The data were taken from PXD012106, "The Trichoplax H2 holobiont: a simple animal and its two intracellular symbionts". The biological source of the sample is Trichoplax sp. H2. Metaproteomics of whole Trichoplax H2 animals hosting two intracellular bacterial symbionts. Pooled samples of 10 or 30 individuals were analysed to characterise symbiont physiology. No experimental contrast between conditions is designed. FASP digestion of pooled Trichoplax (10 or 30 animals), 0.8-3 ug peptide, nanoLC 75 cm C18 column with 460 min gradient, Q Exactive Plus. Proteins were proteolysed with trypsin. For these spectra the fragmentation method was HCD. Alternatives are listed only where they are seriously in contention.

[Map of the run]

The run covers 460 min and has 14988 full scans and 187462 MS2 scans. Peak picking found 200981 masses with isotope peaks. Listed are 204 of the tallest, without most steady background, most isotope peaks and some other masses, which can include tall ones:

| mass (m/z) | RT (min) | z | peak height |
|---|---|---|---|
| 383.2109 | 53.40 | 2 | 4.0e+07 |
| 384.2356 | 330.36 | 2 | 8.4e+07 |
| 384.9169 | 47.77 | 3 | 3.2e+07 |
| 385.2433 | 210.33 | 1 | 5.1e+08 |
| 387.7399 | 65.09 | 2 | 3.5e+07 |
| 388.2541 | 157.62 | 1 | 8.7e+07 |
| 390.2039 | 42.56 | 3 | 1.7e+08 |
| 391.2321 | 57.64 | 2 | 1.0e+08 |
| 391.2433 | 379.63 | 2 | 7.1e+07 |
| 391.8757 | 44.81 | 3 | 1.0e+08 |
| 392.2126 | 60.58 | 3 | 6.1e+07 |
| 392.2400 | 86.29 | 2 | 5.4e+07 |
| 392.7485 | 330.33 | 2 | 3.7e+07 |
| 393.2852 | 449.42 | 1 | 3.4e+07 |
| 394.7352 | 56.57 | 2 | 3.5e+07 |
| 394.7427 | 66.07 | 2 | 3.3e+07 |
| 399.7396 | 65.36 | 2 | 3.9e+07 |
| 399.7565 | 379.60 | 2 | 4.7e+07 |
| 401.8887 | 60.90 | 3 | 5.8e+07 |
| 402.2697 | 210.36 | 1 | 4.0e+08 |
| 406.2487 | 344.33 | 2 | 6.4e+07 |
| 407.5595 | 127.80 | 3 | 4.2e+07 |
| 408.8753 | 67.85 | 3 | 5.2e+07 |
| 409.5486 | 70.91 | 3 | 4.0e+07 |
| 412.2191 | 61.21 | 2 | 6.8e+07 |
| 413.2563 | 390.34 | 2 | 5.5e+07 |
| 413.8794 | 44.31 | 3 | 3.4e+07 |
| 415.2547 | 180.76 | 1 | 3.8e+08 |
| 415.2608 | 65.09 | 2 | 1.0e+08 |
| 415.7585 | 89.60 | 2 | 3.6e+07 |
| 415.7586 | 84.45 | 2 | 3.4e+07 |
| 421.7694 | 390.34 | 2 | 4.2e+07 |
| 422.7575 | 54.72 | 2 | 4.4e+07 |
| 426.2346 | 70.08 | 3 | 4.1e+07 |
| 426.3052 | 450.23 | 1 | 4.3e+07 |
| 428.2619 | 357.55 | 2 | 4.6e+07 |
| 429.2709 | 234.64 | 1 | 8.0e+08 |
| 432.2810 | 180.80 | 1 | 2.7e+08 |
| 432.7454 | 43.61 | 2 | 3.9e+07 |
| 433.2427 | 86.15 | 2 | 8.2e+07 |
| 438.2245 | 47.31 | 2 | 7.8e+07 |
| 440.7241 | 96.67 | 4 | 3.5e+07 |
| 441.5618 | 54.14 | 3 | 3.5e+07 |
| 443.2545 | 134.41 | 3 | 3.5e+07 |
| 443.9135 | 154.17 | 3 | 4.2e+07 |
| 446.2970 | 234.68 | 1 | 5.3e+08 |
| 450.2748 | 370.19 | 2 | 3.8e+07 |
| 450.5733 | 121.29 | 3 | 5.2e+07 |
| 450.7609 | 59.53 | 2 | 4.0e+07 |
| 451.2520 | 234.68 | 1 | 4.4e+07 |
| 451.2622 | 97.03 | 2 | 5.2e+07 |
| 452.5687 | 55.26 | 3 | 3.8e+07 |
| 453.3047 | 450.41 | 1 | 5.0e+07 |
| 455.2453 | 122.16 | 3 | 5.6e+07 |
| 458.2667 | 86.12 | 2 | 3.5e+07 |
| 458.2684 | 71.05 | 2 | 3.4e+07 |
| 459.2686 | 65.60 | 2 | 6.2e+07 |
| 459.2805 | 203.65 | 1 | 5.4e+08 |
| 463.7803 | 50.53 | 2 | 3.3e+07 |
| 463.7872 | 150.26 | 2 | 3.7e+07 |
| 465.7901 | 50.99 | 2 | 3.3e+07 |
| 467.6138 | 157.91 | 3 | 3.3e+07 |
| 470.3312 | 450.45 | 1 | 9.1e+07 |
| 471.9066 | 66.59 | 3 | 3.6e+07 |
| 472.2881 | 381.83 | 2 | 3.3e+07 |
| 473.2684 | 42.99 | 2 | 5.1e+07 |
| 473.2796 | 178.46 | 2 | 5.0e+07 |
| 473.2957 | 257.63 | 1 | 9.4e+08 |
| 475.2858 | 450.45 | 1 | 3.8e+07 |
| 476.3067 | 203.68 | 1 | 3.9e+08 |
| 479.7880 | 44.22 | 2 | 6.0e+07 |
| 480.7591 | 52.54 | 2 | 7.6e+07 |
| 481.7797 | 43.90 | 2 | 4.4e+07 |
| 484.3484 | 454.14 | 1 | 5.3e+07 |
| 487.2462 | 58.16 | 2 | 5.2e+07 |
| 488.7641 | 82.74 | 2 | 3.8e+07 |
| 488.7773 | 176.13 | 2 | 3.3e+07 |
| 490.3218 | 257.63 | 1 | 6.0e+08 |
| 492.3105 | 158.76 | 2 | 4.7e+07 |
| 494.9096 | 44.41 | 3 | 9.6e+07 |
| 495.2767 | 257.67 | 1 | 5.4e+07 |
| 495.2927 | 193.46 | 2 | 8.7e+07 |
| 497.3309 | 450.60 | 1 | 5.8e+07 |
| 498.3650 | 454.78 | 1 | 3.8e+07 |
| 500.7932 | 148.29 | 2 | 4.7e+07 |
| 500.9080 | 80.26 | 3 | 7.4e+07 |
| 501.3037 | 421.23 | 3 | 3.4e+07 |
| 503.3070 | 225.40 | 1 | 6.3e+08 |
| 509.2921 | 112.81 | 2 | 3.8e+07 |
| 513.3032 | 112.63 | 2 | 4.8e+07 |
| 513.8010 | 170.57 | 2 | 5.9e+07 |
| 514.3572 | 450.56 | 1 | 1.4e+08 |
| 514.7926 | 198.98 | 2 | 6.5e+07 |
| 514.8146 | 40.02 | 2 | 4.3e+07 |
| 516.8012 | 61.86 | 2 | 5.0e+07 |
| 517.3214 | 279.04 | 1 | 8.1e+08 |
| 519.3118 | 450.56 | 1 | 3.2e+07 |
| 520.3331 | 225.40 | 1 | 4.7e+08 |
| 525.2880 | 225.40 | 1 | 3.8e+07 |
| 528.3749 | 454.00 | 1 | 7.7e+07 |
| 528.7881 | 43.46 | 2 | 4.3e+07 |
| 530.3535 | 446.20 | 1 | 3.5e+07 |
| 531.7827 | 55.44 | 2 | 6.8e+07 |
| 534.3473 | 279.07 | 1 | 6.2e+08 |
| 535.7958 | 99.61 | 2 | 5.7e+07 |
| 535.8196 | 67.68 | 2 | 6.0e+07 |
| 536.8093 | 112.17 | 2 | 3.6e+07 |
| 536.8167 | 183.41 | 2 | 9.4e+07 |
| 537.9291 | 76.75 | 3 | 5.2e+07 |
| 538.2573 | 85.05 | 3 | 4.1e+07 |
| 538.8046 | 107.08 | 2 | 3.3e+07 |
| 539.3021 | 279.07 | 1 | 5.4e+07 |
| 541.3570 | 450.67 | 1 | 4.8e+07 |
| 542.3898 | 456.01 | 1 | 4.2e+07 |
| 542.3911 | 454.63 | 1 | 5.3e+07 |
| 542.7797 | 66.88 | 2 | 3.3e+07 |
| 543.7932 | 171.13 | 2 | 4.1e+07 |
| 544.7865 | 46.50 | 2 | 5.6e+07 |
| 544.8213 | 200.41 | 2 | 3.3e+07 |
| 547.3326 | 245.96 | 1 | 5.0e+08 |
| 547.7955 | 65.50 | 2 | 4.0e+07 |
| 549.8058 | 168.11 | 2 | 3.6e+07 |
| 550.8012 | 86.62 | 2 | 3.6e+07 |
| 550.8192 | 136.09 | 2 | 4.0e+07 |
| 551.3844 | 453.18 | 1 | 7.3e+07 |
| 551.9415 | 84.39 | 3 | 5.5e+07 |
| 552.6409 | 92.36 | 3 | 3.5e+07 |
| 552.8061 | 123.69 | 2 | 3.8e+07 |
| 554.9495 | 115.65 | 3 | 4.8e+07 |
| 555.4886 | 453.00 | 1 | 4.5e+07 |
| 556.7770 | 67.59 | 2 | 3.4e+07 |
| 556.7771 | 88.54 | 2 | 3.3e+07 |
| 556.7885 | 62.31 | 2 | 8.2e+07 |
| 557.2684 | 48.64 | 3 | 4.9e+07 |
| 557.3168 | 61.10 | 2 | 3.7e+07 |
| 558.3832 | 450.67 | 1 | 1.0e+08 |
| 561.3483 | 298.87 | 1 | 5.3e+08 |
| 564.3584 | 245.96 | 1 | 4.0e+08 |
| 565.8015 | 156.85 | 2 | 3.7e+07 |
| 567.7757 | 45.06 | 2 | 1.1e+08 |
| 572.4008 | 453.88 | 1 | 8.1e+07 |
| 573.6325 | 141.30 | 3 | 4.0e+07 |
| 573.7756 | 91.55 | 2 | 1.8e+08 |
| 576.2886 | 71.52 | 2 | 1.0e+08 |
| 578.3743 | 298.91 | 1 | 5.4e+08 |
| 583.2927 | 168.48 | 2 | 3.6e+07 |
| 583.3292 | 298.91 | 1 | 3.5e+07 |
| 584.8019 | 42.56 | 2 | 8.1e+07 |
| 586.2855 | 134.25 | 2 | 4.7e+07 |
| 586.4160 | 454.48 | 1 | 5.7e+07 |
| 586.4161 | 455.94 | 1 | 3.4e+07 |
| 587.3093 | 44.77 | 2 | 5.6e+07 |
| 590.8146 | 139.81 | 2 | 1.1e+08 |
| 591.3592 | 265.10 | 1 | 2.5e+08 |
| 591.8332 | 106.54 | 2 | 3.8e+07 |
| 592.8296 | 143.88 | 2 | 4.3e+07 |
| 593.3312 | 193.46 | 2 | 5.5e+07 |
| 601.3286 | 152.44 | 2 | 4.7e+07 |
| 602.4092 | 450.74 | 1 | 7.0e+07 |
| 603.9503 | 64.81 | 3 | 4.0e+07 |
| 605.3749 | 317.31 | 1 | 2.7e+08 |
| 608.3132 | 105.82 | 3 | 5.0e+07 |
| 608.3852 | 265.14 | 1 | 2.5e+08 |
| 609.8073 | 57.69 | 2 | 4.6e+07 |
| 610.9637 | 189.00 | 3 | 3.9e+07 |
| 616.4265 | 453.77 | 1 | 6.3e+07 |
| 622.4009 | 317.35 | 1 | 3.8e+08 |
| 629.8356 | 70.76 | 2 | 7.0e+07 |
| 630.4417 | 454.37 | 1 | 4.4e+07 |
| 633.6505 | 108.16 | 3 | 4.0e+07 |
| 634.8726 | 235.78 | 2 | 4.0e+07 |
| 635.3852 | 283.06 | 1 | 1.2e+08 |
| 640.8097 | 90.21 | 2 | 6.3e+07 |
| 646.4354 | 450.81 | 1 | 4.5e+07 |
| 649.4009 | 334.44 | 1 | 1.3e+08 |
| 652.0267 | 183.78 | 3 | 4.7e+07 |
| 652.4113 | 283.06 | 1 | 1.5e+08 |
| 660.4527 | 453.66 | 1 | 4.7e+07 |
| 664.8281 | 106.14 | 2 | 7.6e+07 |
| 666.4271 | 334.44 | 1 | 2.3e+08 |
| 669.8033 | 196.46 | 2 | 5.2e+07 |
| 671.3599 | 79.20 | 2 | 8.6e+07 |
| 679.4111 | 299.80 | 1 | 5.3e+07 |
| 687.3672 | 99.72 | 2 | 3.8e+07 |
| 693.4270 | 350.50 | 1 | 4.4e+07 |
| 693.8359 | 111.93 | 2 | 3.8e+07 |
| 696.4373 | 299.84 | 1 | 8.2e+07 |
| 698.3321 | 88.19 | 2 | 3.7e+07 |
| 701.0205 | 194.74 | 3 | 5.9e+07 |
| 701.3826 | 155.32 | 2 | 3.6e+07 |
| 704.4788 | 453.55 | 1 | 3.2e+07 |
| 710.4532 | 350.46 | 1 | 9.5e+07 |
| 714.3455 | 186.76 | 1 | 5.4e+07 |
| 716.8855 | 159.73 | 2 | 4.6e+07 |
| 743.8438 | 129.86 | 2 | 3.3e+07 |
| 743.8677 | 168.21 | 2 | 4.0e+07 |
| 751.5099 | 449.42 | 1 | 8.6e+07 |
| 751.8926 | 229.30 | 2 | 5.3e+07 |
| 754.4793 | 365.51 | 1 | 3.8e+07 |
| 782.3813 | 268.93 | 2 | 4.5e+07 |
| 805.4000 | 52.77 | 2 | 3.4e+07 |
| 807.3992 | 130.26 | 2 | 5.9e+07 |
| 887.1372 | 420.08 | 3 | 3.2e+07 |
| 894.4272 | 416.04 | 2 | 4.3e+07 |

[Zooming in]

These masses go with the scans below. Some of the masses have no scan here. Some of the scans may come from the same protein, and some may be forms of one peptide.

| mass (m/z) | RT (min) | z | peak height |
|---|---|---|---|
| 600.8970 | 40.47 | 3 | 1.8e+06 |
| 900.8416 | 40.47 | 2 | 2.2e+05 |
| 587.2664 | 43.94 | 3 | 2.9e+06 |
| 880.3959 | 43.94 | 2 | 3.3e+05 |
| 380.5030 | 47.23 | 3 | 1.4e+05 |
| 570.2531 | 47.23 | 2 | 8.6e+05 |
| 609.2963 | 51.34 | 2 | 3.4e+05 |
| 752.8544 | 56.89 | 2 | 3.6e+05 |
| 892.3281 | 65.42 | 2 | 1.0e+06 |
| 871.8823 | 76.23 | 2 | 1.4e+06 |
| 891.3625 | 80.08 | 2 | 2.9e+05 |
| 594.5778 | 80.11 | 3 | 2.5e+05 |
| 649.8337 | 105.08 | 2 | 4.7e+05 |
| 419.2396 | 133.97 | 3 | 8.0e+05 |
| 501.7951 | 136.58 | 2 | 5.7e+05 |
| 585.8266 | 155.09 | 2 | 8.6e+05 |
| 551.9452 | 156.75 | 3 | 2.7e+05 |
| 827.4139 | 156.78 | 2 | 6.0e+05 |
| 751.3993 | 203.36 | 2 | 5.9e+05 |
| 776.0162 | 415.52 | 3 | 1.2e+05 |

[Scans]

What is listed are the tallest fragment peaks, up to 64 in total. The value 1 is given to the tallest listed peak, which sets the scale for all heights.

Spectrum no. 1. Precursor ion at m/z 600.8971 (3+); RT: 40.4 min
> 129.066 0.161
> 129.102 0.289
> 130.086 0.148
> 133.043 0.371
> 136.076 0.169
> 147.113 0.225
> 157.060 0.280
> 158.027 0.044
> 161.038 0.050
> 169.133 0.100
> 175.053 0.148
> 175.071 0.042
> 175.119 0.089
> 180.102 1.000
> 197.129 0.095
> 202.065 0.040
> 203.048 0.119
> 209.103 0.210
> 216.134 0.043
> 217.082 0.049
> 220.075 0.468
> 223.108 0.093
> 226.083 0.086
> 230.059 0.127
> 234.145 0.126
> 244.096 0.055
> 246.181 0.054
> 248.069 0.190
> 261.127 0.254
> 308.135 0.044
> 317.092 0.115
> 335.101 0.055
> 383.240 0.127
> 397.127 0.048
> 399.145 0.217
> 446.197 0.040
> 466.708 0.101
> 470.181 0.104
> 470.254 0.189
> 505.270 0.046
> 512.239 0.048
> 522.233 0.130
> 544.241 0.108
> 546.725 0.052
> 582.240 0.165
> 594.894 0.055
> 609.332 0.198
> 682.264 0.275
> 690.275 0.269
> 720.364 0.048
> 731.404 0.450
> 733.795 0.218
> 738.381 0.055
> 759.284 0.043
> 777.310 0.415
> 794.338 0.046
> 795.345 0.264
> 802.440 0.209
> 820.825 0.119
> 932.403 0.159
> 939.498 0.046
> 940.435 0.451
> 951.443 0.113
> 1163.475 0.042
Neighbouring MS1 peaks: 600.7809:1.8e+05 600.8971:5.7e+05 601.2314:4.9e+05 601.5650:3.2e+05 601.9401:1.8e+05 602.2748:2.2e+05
Peak identities:
147.113: y1
234.145: y2
522.233: y4
682.264: y5
795.345: y6
932.403: y7
466.708: y7(2+)
546.725: y8(2+)
1163.475: y9
582.240: y9(2+)
690.275: y11(2+)
733.795: y12(2+)
777.310: y13(2+)
820.825: y14(2+)
248.069: b2
335.101: b3
129.102: y1-H2O
130.086: y1-NH3
216.134: y2-H2O
230.059: b2-H2O
317.092: b3-H2O
133.043: a1
220.075: a2
594.894: precursor-H2O(3+)
157.060: int SS-H2O
175.071: int SS
217.082: int SE
Interpretation: C(cam)SSSSEAC(cam)HLC(cam)C(cam)QSK
Certainty: 0.99

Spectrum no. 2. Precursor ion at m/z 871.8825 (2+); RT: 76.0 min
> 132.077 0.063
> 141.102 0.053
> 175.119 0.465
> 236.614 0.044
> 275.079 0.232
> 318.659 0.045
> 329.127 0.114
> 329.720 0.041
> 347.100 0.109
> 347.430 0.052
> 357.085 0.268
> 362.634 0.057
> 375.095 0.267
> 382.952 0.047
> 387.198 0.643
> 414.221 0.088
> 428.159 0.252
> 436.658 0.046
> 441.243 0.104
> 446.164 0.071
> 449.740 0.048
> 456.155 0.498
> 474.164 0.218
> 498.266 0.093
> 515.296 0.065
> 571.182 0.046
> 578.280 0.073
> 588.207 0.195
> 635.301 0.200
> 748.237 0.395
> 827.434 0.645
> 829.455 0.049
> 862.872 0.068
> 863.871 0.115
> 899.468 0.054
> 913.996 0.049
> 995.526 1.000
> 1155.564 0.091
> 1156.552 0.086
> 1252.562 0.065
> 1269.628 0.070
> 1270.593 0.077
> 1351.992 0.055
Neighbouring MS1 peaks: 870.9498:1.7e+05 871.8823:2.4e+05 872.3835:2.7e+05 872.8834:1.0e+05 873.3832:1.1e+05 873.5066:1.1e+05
Peak identities:
175.119: y1
387.198: y3
515.296: y4
827.434: y7
449.740: y8(2+)
995.526: y9
498.266: y9(2+)
1155.564: y10
578.280: y10(2+)
635.301: y11(2+)
375.095: b4
474.164: b5
588.207: b6
748.237: b7
1252.562: y11-NH3
357.085: b4-H2O
456.155: b5-H2O
571.182: b6-NH3
347.100: a4
862.872: precursor-H2O(2+)
275.079: int NC(cam)
329.127: int C(cam)PA
441.243: int PTNK
Interpretation: C(pyrocam)SGSVNC(cam)PAPTNKPDR
Certainty: 0.70
Runners-up: another sequence or form 0.30

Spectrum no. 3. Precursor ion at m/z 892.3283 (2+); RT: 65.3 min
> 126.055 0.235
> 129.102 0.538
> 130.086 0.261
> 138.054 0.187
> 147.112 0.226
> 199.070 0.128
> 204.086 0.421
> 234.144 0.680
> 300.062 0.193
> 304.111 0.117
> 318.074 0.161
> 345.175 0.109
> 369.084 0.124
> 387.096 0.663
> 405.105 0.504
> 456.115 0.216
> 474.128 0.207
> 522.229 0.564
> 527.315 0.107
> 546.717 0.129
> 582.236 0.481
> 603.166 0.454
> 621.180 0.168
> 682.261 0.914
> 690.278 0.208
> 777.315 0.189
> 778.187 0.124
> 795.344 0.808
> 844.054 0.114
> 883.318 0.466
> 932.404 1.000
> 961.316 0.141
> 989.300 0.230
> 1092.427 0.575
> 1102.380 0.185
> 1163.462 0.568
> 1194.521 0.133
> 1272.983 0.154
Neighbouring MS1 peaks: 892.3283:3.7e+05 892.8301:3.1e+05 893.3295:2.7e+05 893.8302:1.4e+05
Relative to scan 1, the neutral mass is about 17.03 Da lighter. The peaks in common include scan 1's y5, y6, y7, y8(2+), y9, y9(2+), y11(2+) and y13(2+). Moved by the same mass: that scan's b3 to 318.074.
Peak identities:
147.112: y1
234.144: y2
522.229: y4
682.261: y5
795.344: y6
932.404: y7
1092.427: y8
546.717: y8(2+)
1163.462: y9
582.236: y9(2+)
690.278: y11(2+)
777.315: y13(2+)
318.074: b3
405.105: b4
621.180: b6
989.300: b9
1102.380: b10
129.102: y1-H2O
130.086: y1-NH3
345.175: y3-NH3
300.062: b3-H2O
387.096: b4-H2O
474.128: b5-H2O
603.166: b6-H2O
883.318: precursor-H2O(2+)
304.111: int SSE
Interpretation: C(pyrocam)SSSSEAC(cam)HLC(cam)C(cam)QSK
Certainty: 0.75
Runners-up: another sequence or form 0.25

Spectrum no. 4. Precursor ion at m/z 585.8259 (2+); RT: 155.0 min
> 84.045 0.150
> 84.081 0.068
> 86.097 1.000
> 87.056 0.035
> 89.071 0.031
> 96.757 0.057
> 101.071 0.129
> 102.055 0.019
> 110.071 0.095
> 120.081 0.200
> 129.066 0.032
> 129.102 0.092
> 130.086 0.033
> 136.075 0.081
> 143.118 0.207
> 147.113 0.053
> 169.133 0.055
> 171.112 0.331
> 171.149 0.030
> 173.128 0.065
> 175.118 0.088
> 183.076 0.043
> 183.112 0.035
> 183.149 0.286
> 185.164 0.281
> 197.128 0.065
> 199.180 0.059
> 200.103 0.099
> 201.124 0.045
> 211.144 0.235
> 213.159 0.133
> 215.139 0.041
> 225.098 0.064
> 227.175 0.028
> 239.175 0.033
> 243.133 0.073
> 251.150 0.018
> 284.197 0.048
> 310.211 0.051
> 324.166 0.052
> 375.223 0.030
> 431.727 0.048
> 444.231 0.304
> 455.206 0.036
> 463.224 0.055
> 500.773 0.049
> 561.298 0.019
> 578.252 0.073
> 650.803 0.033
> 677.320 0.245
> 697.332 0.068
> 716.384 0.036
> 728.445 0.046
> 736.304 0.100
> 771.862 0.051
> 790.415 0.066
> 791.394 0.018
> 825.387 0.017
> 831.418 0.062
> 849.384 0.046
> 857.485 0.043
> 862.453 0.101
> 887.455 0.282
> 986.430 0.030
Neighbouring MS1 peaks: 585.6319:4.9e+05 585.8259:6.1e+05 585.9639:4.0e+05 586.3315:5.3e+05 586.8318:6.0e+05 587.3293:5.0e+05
Peak identities:
175.118: y1
463.224: y4
578.252: y5
677.320: y6
887.455: y8
444.231: y8(2+)
500.773: y9(2+)
171.112: b2
284.197: b3
143.118: a2
183.149: int LP-CO
185.164: int VL-CO
211.144: int LP
213.159: int VL
310.211: int VLP
86.097: imm(L/I)
87.056: imm(N)
Interpretation: AVLPIVDNSSR
Certainty: 0.99

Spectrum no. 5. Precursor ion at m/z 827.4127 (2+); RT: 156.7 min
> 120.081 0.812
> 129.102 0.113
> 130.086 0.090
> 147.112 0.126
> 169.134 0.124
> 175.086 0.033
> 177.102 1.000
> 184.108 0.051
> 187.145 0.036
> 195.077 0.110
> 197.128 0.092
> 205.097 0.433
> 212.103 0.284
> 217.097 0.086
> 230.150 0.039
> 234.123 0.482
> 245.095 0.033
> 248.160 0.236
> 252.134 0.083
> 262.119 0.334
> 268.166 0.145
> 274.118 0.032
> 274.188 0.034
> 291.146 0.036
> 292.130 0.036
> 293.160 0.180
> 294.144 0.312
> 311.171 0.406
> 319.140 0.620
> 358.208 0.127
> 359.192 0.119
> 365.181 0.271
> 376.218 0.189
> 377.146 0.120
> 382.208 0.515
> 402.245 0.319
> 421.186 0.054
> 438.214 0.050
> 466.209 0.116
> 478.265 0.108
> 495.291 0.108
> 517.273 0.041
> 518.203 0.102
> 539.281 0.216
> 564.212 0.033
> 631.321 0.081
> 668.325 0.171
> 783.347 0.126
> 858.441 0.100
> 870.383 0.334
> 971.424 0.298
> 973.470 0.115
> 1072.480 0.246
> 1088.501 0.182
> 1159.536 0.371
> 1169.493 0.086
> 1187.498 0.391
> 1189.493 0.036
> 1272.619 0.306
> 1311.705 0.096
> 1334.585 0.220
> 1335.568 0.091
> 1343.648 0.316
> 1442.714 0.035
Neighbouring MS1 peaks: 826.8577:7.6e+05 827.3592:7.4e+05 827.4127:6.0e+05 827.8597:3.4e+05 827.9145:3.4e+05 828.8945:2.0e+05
Peak identities:
274.188: y2
402.245: y3
517.273: y4
631.321: y5
858.441: y7
973.470: y8
1088.501: y9
1159.536: y10
1272.619: y11
1343.648: y12
1442.714: y13
212.103: b2
311.171: b3
382.208: b4
495.291: b5
195.077: b2-NH3
293.160: b3-H2O
294.144: b3-NH3
365.181: b4-NH3
478.265: b5-NH3
184.108: a2
268.166: int PVA
Interpretation: NPVAIADDNINDQRV
Certainty: 0.99
Apparently also in the isolation window: GFNFDTTSDEYQTK [z=2] - y1 147.112, b2 205.097, y2 248.160, b3 319.140, y3 376.218, b4 466.209, y4 539.281, y5 668.325, y6 783.347, y7 870.383, y8 971.424, y9 1072.480, y10 1187.498

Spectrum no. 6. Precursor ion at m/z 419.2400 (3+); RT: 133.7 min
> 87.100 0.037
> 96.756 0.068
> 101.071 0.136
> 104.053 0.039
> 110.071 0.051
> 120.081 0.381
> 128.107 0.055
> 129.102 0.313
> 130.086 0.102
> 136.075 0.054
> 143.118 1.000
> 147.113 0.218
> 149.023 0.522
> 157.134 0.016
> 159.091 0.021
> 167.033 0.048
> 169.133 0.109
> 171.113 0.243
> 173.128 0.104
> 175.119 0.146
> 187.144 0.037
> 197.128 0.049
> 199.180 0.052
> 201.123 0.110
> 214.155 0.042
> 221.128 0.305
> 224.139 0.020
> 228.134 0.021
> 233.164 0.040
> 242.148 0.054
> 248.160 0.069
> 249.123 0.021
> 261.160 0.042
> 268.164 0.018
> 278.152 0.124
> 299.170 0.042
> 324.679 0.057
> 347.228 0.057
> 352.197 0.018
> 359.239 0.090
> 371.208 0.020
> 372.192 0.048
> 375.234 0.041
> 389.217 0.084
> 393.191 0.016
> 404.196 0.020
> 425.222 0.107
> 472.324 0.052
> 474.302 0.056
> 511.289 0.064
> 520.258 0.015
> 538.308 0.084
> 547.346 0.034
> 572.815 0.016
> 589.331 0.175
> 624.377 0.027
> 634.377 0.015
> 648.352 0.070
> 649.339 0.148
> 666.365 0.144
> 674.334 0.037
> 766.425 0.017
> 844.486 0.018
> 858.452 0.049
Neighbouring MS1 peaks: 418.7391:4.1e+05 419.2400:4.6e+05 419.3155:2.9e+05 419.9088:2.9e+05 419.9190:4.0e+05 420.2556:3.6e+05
Peak identities: no ion series assigned
Interpretation: no confident match

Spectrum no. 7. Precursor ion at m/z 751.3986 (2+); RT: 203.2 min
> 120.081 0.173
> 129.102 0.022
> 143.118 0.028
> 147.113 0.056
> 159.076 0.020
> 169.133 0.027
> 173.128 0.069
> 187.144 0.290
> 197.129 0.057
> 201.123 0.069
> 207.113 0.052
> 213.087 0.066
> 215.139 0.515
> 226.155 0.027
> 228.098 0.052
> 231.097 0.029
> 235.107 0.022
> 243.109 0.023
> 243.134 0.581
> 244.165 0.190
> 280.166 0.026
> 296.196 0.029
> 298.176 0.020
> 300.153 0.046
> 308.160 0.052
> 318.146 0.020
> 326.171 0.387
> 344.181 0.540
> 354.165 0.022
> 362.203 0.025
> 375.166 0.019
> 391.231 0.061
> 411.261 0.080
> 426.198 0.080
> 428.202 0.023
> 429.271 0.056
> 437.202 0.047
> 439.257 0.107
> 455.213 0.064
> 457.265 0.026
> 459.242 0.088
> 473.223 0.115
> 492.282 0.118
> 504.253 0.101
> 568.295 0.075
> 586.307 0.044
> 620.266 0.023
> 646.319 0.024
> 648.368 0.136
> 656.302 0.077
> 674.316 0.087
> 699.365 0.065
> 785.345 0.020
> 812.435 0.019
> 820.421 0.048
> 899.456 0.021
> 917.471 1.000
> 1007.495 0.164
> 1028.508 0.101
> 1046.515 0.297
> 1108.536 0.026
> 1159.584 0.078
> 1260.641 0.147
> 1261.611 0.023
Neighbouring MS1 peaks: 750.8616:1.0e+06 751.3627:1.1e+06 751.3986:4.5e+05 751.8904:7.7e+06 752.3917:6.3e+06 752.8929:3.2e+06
Peak identities:
147.113: y1
244.165: y2
699.365: y6
201.123: b2
129.102: y1-H2O
226.155: y2-H2O
296.196: b3-H2O
173.128: a2
120.081: imm(F)
Interpretation: VTIFNDLPEQTPK
Certainty: 0.90
Apparently also in the isolation window: IETIEPGDGVTFPK [z=2] - b2 243.134, b3 344.181, y3 391.231, b4 457.265, y4 492.282, b5 586.307, y6 648.368, y8 820.421, y9 917.471, y10 1046.515, y12 1260.641

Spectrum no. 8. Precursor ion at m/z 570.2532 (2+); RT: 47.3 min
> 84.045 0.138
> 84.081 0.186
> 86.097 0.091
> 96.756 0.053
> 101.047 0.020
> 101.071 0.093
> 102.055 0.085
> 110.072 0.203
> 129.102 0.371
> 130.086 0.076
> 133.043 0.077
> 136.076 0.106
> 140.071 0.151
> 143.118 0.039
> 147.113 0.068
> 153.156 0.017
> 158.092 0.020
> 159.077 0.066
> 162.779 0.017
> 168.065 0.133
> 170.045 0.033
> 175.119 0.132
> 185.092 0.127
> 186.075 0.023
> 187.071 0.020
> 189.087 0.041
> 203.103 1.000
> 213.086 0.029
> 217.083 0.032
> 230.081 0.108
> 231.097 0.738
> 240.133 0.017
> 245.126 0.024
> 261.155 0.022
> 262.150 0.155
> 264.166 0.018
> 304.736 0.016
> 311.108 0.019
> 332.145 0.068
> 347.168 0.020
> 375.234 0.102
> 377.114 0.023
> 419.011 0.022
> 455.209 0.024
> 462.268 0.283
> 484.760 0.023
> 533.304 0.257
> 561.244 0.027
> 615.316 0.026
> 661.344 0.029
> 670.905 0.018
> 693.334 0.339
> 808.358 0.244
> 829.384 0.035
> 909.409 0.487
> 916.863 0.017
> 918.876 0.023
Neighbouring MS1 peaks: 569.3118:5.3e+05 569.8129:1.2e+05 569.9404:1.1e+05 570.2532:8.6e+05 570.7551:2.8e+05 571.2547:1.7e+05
Peak identities:
175.119: y1
262.150: y2
375.234: y3
462.268: y4
533.304: y5
693.334: y6
347.168: y6(2+)
808.358: y7
909.409: y8
455.209: y8(2+)
231.097: b2
332.145: b3
158.092: y1-NH3
245.126: y2-NH3
213.086: b2-H2O
203.103: a2
561.244: precursor-H2O(2+)
159.077: int AS
189.087: int TD-CO
217.083: int TD
377.114: int TDC(cam)
84.045: imm(E-H2O)
86.097: imm(L/I)
102.055: imm(E)
133.043: imm(C(cam))
Interpretation: TETDC(cam)ASISR
Certainty: 0.99

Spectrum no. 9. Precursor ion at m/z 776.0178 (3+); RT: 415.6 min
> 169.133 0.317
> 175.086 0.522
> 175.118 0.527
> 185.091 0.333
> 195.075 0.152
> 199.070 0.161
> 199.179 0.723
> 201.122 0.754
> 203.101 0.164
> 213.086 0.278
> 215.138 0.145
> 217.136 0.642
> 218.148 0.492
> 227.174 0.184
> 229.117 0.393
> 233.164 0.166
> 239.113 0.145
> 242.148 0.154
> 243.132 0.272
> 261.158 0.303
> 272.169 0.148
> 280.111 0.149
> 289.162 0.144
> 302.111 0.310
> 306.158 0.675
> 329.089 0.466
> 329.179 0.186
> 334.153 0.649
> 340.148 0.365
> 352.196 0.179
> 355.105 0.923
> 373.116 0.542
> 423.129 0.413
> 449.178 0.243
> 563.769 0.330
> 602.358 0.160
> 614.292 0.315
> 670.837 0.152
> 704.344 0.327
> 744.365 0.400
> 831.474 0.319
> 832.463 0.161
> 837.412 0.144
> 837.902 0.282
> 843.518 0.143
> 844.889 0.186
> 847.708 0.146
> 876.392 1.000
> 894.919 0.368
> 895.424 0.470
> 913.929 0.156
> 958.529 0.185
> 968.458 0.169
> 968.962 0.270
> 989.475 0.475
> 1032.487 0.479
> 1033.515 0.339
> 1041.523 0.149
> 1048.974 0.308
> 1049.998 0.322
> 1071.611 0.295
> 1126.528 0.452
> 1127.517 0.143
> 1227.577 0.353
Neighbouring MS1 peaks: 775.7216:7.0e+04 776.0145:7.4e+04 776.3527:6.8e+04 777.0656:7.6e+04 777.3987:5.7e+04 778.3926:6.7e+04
Peak identities:
218.148: y2
704.344: y6
876.392: y8
989.475: y9
1126.528: y10
563.769: y10(2+)
1227.577: y11
614.292: y11(2+)
670.837: y12(2+)
744.365: y13(2+)
837.412: y14(2+)
894.919: y15(2+)
968.458: y16(2+)
201.122: y2-NH3
329.179: y3-H2O
213.086: b2-H2O
373.116: b3-H2O
203.101: a2
352.196: int ITH
423.129: int C(cam)FD
449.178: int FDW
895.424: y15(2+) iso1
968.962: y16(2+) iso1
Interpretation: ETC(cam)FDWFITHIGDLEDEAK
Certainty: 0.99

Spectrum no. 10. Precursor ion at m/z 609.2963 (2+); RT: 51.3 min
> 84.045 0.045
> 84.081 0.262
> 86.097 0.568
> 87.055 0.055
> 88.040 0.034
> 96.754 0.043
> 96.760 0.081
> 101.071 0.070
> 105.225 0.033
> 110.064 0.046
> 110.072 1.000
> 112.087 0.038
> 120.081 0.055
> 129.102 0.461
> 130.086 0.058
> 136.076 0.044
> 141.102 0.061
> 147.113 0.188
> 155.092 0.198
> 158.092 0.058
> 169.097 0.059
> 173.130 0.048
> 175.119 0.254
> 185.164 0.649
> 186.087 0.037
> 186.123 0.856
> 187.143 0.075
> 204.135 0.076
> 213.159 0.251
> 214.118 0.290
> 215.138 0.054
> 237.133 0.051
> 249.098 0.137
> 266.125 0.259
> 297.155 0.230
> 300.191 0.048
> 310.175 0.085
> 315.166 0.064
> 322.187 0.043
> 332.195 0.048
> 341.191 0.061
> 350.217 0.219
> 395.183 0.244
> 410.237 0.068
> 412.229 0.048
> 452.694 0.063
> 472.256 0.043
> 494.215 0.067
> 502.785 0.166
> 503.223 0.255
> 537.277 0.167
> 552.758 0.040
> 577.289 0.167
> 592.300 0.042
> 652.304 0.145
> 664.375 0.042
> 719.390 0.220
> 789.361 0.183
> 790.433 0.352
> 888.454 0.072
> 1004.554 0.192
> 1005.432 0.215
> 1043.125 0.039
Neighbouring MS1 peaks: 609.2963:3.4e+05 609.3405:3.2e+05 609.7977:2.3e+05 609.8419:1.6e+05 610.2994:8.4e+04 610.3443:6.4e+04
Peak identities:
175.119: y1
537.277: y4
652.304: y5
789.361: y6
395.183: y6(2+)
452.694: y7(2+)
1005.432: y8
503.223: y8(2+)
552.758: y9(2+)
213.159: b2
158.092: y1-NH3
494.215: y8-H2O(2+)
185.164: a2
84.045: imm(Q-NH3)
86.097: imm(L/I)
88.040: imm(D)
101.071: imm(Q)
110.072: imm(H)
112.087: imm(R-NH3)
136.076: imm(Y)
Interpretation: LVTDHDYAQR
Certainty: 0.90
Apparently also in the isolation window: NVTIAGHLAHGK [z=2] - y1 147.113, y2 204.135, b2 214.118, b3 315.166, y3 341.191, y4 412.229, y7 719.390, y8 790.433, y10 1004.554

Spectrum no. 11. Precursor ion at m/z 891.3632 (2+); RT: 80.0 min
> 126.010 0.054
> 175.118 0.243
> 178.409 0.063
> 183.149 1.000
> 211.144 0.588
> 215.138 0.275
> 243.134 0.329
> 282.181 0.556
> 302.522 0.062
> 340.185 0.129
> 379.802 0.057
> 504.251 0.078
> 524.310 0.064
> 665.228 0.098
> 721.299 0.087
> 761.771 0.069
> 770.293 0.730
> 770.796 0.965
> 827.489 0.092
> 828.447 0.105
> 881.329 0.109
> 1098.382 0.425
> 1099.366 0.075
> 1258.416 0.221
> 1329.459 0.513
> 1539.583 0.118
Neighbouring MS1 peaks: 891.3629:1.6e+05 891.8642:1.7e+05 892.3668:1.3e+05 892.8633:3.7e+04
Peak identities:
175.118: y1
504.251: y4
721.299: y6
881.329: y7
1098.382: y9
1258.416: y10
1329.459: y11
665.228: y11(2+)
1539.583: y13
770.293: y13(2+)
243.134: b2
340.185: b3
524.310: b5
215.138: a2
183.149: int PI-CO
211.144: int PI
282.181: int PIA
770.796: y13(2+) iso1
Interpretation: IEPIAC(cam)GC(cam)C(cam)GC(cam)SNQR
Certainty: 0.99

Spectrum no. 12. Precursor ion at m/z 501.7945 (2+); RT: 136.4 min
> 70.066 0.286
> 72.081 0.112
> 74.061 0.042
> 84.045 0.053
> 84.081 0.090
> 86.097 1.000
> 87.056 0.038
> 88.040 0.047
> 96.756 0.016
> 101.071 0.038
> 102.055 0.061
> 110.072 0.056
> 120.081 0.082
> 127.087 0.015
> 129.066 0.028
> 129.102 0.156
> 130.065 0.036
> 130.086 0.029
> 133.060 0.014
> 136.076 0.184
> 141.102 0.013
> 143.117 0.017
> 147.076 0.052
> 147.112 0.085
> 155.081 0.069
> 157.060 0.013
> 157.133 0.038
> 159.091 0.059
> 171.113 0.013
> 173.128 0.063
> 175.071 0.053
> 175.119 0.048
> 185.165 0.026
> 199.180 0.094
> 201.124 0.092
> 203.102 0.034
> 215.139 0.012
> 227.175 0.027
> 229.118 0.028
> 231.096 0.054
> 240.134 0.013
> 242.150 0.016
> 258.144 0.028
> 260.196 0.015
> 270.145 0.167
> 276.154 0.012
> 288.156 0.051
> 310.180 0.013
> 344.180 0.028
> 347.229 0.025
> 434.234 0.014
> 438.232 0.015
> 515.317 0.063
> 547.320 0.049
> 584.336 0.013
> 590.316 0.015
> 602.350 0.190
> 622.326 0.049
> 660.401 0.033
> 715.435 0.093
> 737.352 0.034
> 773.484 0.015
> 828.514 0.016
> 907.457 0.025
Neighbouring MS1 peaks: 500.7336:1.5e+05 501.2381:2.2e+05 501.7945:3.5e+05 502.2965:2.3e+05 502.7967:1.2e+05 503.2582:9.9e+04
Peak identities:
147.112: y1
260.196: y2
347.229: y3
515.317: y5
602.350: y6
715.435: y7
828.514: y8
175.071: b2
288.156: b3
129.102: y1-H2O
130.086: y1-NH3
584.336: y6-H2O
157.060: b2-H2O
270.145: b3-H2O
147.076: a2
173.128: int SL-CO
199.180: int LI-CO
201.124: int SL
227.175: int LI
70.066: imm(P)
84.081: imm(K-NH3)
86.097: imm(L/I)
Interpretation: SSLISPASLK
Certainty: 0.99

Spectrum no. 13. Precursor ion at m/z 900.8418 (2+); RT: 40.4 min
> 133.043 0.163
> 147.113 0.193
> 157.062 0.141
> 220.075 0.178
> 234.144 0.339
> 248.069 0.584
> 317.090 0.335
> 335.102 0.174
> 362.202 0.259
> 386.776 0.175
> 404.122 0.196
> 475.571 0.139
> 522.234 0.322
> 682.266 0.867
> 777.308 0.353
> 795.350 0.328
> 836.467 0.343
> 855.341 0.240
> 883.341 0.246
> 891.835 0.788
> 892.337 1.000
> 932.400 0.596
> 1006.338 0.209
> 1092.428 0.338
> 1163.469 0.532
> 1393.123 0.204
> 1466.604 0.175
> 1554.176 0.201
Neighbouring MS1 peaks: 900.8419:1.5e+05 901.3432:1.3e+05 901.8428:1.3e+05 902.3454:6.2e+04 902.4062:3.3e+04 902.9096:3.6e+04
Same neutral mass as scan 1, at another charge and at about the same time. The peaks in common include that scan's y1, y2, y4, y5, y6, y7, y9 and y13(2+).
Peak identities:
147.113: y1
234.144: y2
362.202: y3
522.234: y4
682.266: y5
795.350: y6
932.400: y7
1092.428: y8
1163.469: y9
1466.604: y12
777.308: y13(2+)
248.069: b2
335.102: b3
1006.338: b9
317.090: b3-H2O
404.122: b4-H2O
133.043: a1
220.075: a2
891.835: precursor-H2O(2+)
892.337: precursor-NH3(2+)
Interpretation: C(cam)SSSSEAC(cam)HLC(cam)C(cam)QSK
Certainty: 0.99

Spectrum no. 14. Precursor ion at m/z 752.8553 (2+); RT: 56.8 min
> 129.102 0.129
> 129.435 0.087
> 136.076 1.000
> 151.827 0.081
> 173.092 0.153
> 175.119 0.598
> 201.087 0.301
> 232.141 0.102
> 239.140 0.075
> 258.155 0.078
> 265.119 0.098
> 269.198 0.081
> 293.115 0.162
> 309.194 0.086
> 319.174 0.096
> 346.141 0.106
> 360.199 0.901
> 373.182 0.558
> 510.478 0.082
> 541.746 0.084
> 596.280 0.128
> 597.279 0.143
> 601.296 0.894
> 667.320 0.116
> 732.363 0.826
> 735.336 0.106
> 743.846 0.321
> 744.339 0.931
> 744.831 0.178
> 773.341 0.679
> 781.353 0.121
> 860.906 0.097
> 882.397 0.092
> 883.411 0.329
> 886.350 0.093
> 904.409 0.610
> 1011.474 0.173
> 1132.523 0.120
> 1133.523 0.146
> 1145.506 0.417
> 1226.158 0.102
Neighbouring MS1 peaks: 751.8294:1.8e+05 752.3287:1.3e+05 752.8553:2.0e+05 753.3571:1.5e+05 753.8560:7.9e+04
Peak identities:
175.119: y1
360.199: y3
732.363: y7
904.409: y9
1132.523: y11
258.155: b2
373.182: b3
601.296: b5
773.341: b7
1145.506: b11
743.846: precursor-H2O(2+)
744.339: precursor-NH3(2+)
1133.523: y11 iso1
Interpretation: RTDLDGDGVTDNAR
Certainty: 0.90
Apparently also in the isolation window: EAYEQTNANYSGR [z=2] - b2 201.087, y2 232.141, y3 319.174, y5 596.280, y6 667.320, y7 781.353

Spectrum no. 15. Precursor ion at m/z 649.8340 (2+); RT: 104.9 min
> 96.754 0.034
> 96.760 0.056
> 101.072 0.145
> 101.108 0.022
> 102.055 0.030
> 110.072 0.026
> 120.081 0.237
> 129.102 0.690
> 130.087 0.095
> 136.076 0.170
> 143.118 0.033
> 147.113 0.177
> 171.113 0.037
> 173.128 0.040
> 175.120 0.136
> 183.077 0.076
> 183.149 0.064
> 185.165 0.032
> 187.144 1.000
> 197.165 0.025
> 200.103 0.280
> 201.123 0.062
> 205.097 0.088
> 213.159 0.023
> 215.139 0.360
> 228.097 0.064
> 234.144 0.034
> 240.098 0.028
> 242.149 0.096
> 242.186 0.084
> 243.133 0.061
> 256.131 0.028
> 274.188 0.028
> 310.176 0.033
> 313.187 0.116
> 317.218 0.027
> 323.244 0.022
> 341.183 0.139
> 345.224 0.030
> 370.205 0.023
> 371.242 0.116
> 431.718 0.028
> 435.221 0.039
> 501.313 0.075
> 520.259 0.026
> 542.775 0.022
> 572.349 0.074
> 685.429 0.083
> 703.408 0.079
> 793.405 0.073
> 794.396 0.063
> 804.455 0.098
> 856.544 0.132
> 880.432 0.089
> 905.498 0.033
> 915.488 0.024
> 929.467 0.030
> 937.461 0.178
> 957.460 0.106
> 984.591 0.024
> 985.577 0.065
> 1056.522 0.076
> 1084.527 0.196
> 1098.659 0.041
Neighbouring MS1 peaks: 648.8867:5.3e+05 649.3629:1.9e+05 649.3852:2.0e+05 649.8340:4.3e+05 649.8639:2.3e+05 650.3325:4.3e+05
Peak identities:
147.113: y1
234.144: y2
435.221: y4
793.405: y8
880.432: y9
937.461: y10
1084.527: y11
542.775: y11(2+)
215.139: b2
129.102: y1-H2O
130.087: y1-NH3
431.718: y9-H2O(2+)
187.144: a2
101.108: imm(K)
120.081: imm(F)
Interpretation: TIFGSSGTINSSK
Certainty: 0.99

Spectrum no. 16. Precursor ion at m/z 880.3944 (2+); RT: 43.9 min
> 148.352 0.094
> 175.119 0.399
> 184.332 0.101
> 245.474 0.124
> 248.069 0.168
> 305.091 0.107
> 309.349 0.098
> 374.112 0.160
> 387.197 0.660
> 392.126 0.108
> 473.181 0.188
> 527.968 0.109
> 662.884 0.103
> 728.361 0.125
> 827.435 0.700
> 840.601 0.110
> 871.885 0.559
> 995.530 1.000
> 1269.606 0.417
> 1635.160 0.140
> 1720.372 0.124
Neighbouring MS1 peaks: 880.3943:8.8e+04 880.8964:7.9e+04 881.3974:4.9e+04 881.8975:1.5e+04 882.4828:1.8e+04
Peak identities:
175.119: y1
387.197: y3
827.435: y7
995.530: y9
1269.606: y11
728.361: y13(2+)
248.069: b2
305.091: b3
392.126: b4
374.112: b4-H2O
473.181: b5-H2O
871.885: precursor-NH3(2+)
Interpretation: C(cam)SGSVNC(cam)PAPTNKPDR
Certainty: 0.99

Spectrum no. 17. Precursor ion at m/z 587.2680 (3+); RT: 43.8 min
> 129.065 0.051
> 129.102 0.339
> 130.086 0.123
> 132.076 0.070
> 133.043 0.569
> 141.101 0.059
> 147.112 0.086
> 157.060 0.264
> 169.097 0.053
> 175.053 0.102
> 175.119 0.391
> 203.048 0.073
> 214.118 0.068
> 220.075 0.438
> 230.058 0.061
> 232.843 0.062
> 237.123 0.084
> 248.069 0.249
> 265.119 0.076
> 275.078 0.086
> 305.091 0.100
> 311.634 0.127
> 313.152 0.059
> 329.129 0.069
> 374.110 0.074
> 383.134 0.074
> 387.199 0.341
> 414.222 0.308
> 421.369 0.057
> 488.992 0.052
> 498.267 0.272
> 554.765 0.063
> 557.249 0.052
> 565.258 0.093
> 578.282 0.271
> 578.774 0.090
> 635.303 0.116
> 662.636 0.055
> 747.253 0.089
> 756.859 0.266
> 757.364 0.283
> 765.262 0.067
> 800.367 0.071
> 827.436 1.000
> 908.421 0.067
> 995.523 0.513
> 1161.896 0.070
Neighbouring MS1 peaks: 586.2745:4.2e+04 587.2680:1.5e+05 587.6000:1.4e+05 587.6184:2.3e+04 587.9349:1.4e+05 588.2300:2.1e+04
The same neutral mass as scan 16, at another charge and at about the same time. Shared peaks include that scan's b2, b3, y1, y3, y7 and y9.
Peak identities:
175.119: y1
387.199: y3
827.436: y7
414.222: y7(2+)
995.523: y9
498.267: y9(2+)
578.282: y10(2+)
635.303: y11(2+)
756.859: y14(2+)
248.069: b2
305.091: b3
765.262: b7
230.058: b2-H2O
374.110: b4-H2O
747.253: b7-H2O
133.043: a1
220.075: a2
141.101: int PA-CO
169.097: int PA
214.118: int VN
313.152: int PTN
329.129: int C(cam)PA
757.364: y14(2+) iso1
Interpretation: C(cam)SGSVNC(cam)PAPTNKPDR
Certainty: 0.99

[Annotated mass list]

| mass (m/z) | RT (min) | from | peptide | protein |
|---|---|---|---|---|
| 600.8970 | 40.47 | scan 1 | C(cam)SSSSEAC(cam)HLC(cam)C(cam)QSK | ADAM10 endopeptidase (B3RMA9) |
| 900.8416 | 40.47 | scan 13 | C(cam)SSSSEAC(cam)HLC(cam)C(cam)QSK | ADAM10 endopeptidase (B3RMA9) |
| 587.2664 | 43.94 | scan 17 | C(cam)SGSVNC(cam)PAPTNKPDR | ADAM10 endopeptidase (B3RMA9) |
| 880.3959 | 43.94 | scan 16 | C(cam)SGSVNC(cam)PAPTNKPDR | ADAM10 endopeptidase (B3RMA9) |
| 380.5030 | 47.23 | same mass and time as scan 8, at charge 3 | TETDC(cam)ASISR | ADAM10 endopeptidase (B3RMA9) |
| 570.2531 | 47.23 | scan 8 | TETDC(cam)ASISR | ADAM10 endopeptidase (B3RMA9) |
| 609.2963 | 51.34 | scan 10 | LVTDHDYAQR | RRM domain-containing protein (B3RPZ0) |
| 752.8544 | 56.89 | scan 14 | RTDLDGDGVTDNAR | ADAM10 endopeptidase (B3RMA9) |
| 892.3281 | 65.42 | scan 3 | C(pyrocam)SSSSEAC(cam)HLC(cam)C(cam)QSK (uncertain) | ADAM10 endopeptidase (B3RMA9), if the peptide is right |
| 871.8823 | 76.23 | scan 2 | C(pyrocam)SGSVNC(cam)PAPTNKPDR (uncertain) | ADAM10 endopeptidase (B3RMA9), if the peptide is right |
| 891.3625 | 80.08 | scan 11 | IEPIAC(cam)GC(cam)C(cam)GC(cam)SNQR | ADAM10 endopeptidase (B3RMA9) |
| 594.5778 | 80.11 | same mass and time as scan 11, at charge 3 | IEPIAC(cam)GC(cam)C(cam)GC(cam)SNQR | ADAM10 endopeptidase (B3RMA9) |
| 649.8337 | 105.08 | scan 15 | TIFGSSGTINSSK | RRM domain-containing protein (B3RPZ0) |
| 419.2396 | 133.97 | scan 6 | unknown | - |
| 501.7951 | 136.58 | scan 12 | SSLISPASLK | RRM domain-containing protein (B3RPZ0) |
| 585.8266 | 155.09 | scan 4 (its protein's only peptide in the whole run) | AVLPIVDNSSR | Cytochrome P450 (B3RU62) (rests on one peptide) |
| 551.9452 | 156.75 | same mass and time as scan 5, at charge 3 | NPVAIADDNINDQRV | ADAM10 endopeptidase (B3RMA9) |
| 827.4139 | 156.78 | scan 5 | NPVAIADDNINDQRV | ADAM10 endopeptidase (B3RMA9) |
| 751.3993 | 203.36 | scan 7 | VTIFNDLPEQTPK | RRM domain-containing protein (B3RPZ0) |
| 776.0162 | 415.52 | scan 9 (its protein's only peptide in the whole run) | ETC(cam)FDWFITHIGDLEDEAK | Ubiquitinyl hydrolase 1 (B3S0Y5) (rests on one peptide) |

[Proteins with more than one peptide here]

- Scans 1, 5, 8, 11, 13, 14, 16 and 17: 6 peptides of ADAM10 endopeptidase (TRIADDRAFT_52298, B3RMA9, Trichoplax adhaerens). These scans cover residues 200-213, 457-482, 512-526, 626-640 and 644-658 of its 658 residues. Scans 2 and 3 may belong here too.
- Scans 7, 10, 12 and 15: 4 peptides of RRM domain-containing protein (TRIADDRAFT_53717, B3RPZ0, Trichoplax adhaerens). These scans cover residues 188-200, 212-234 and 307-316 of its 318 residues.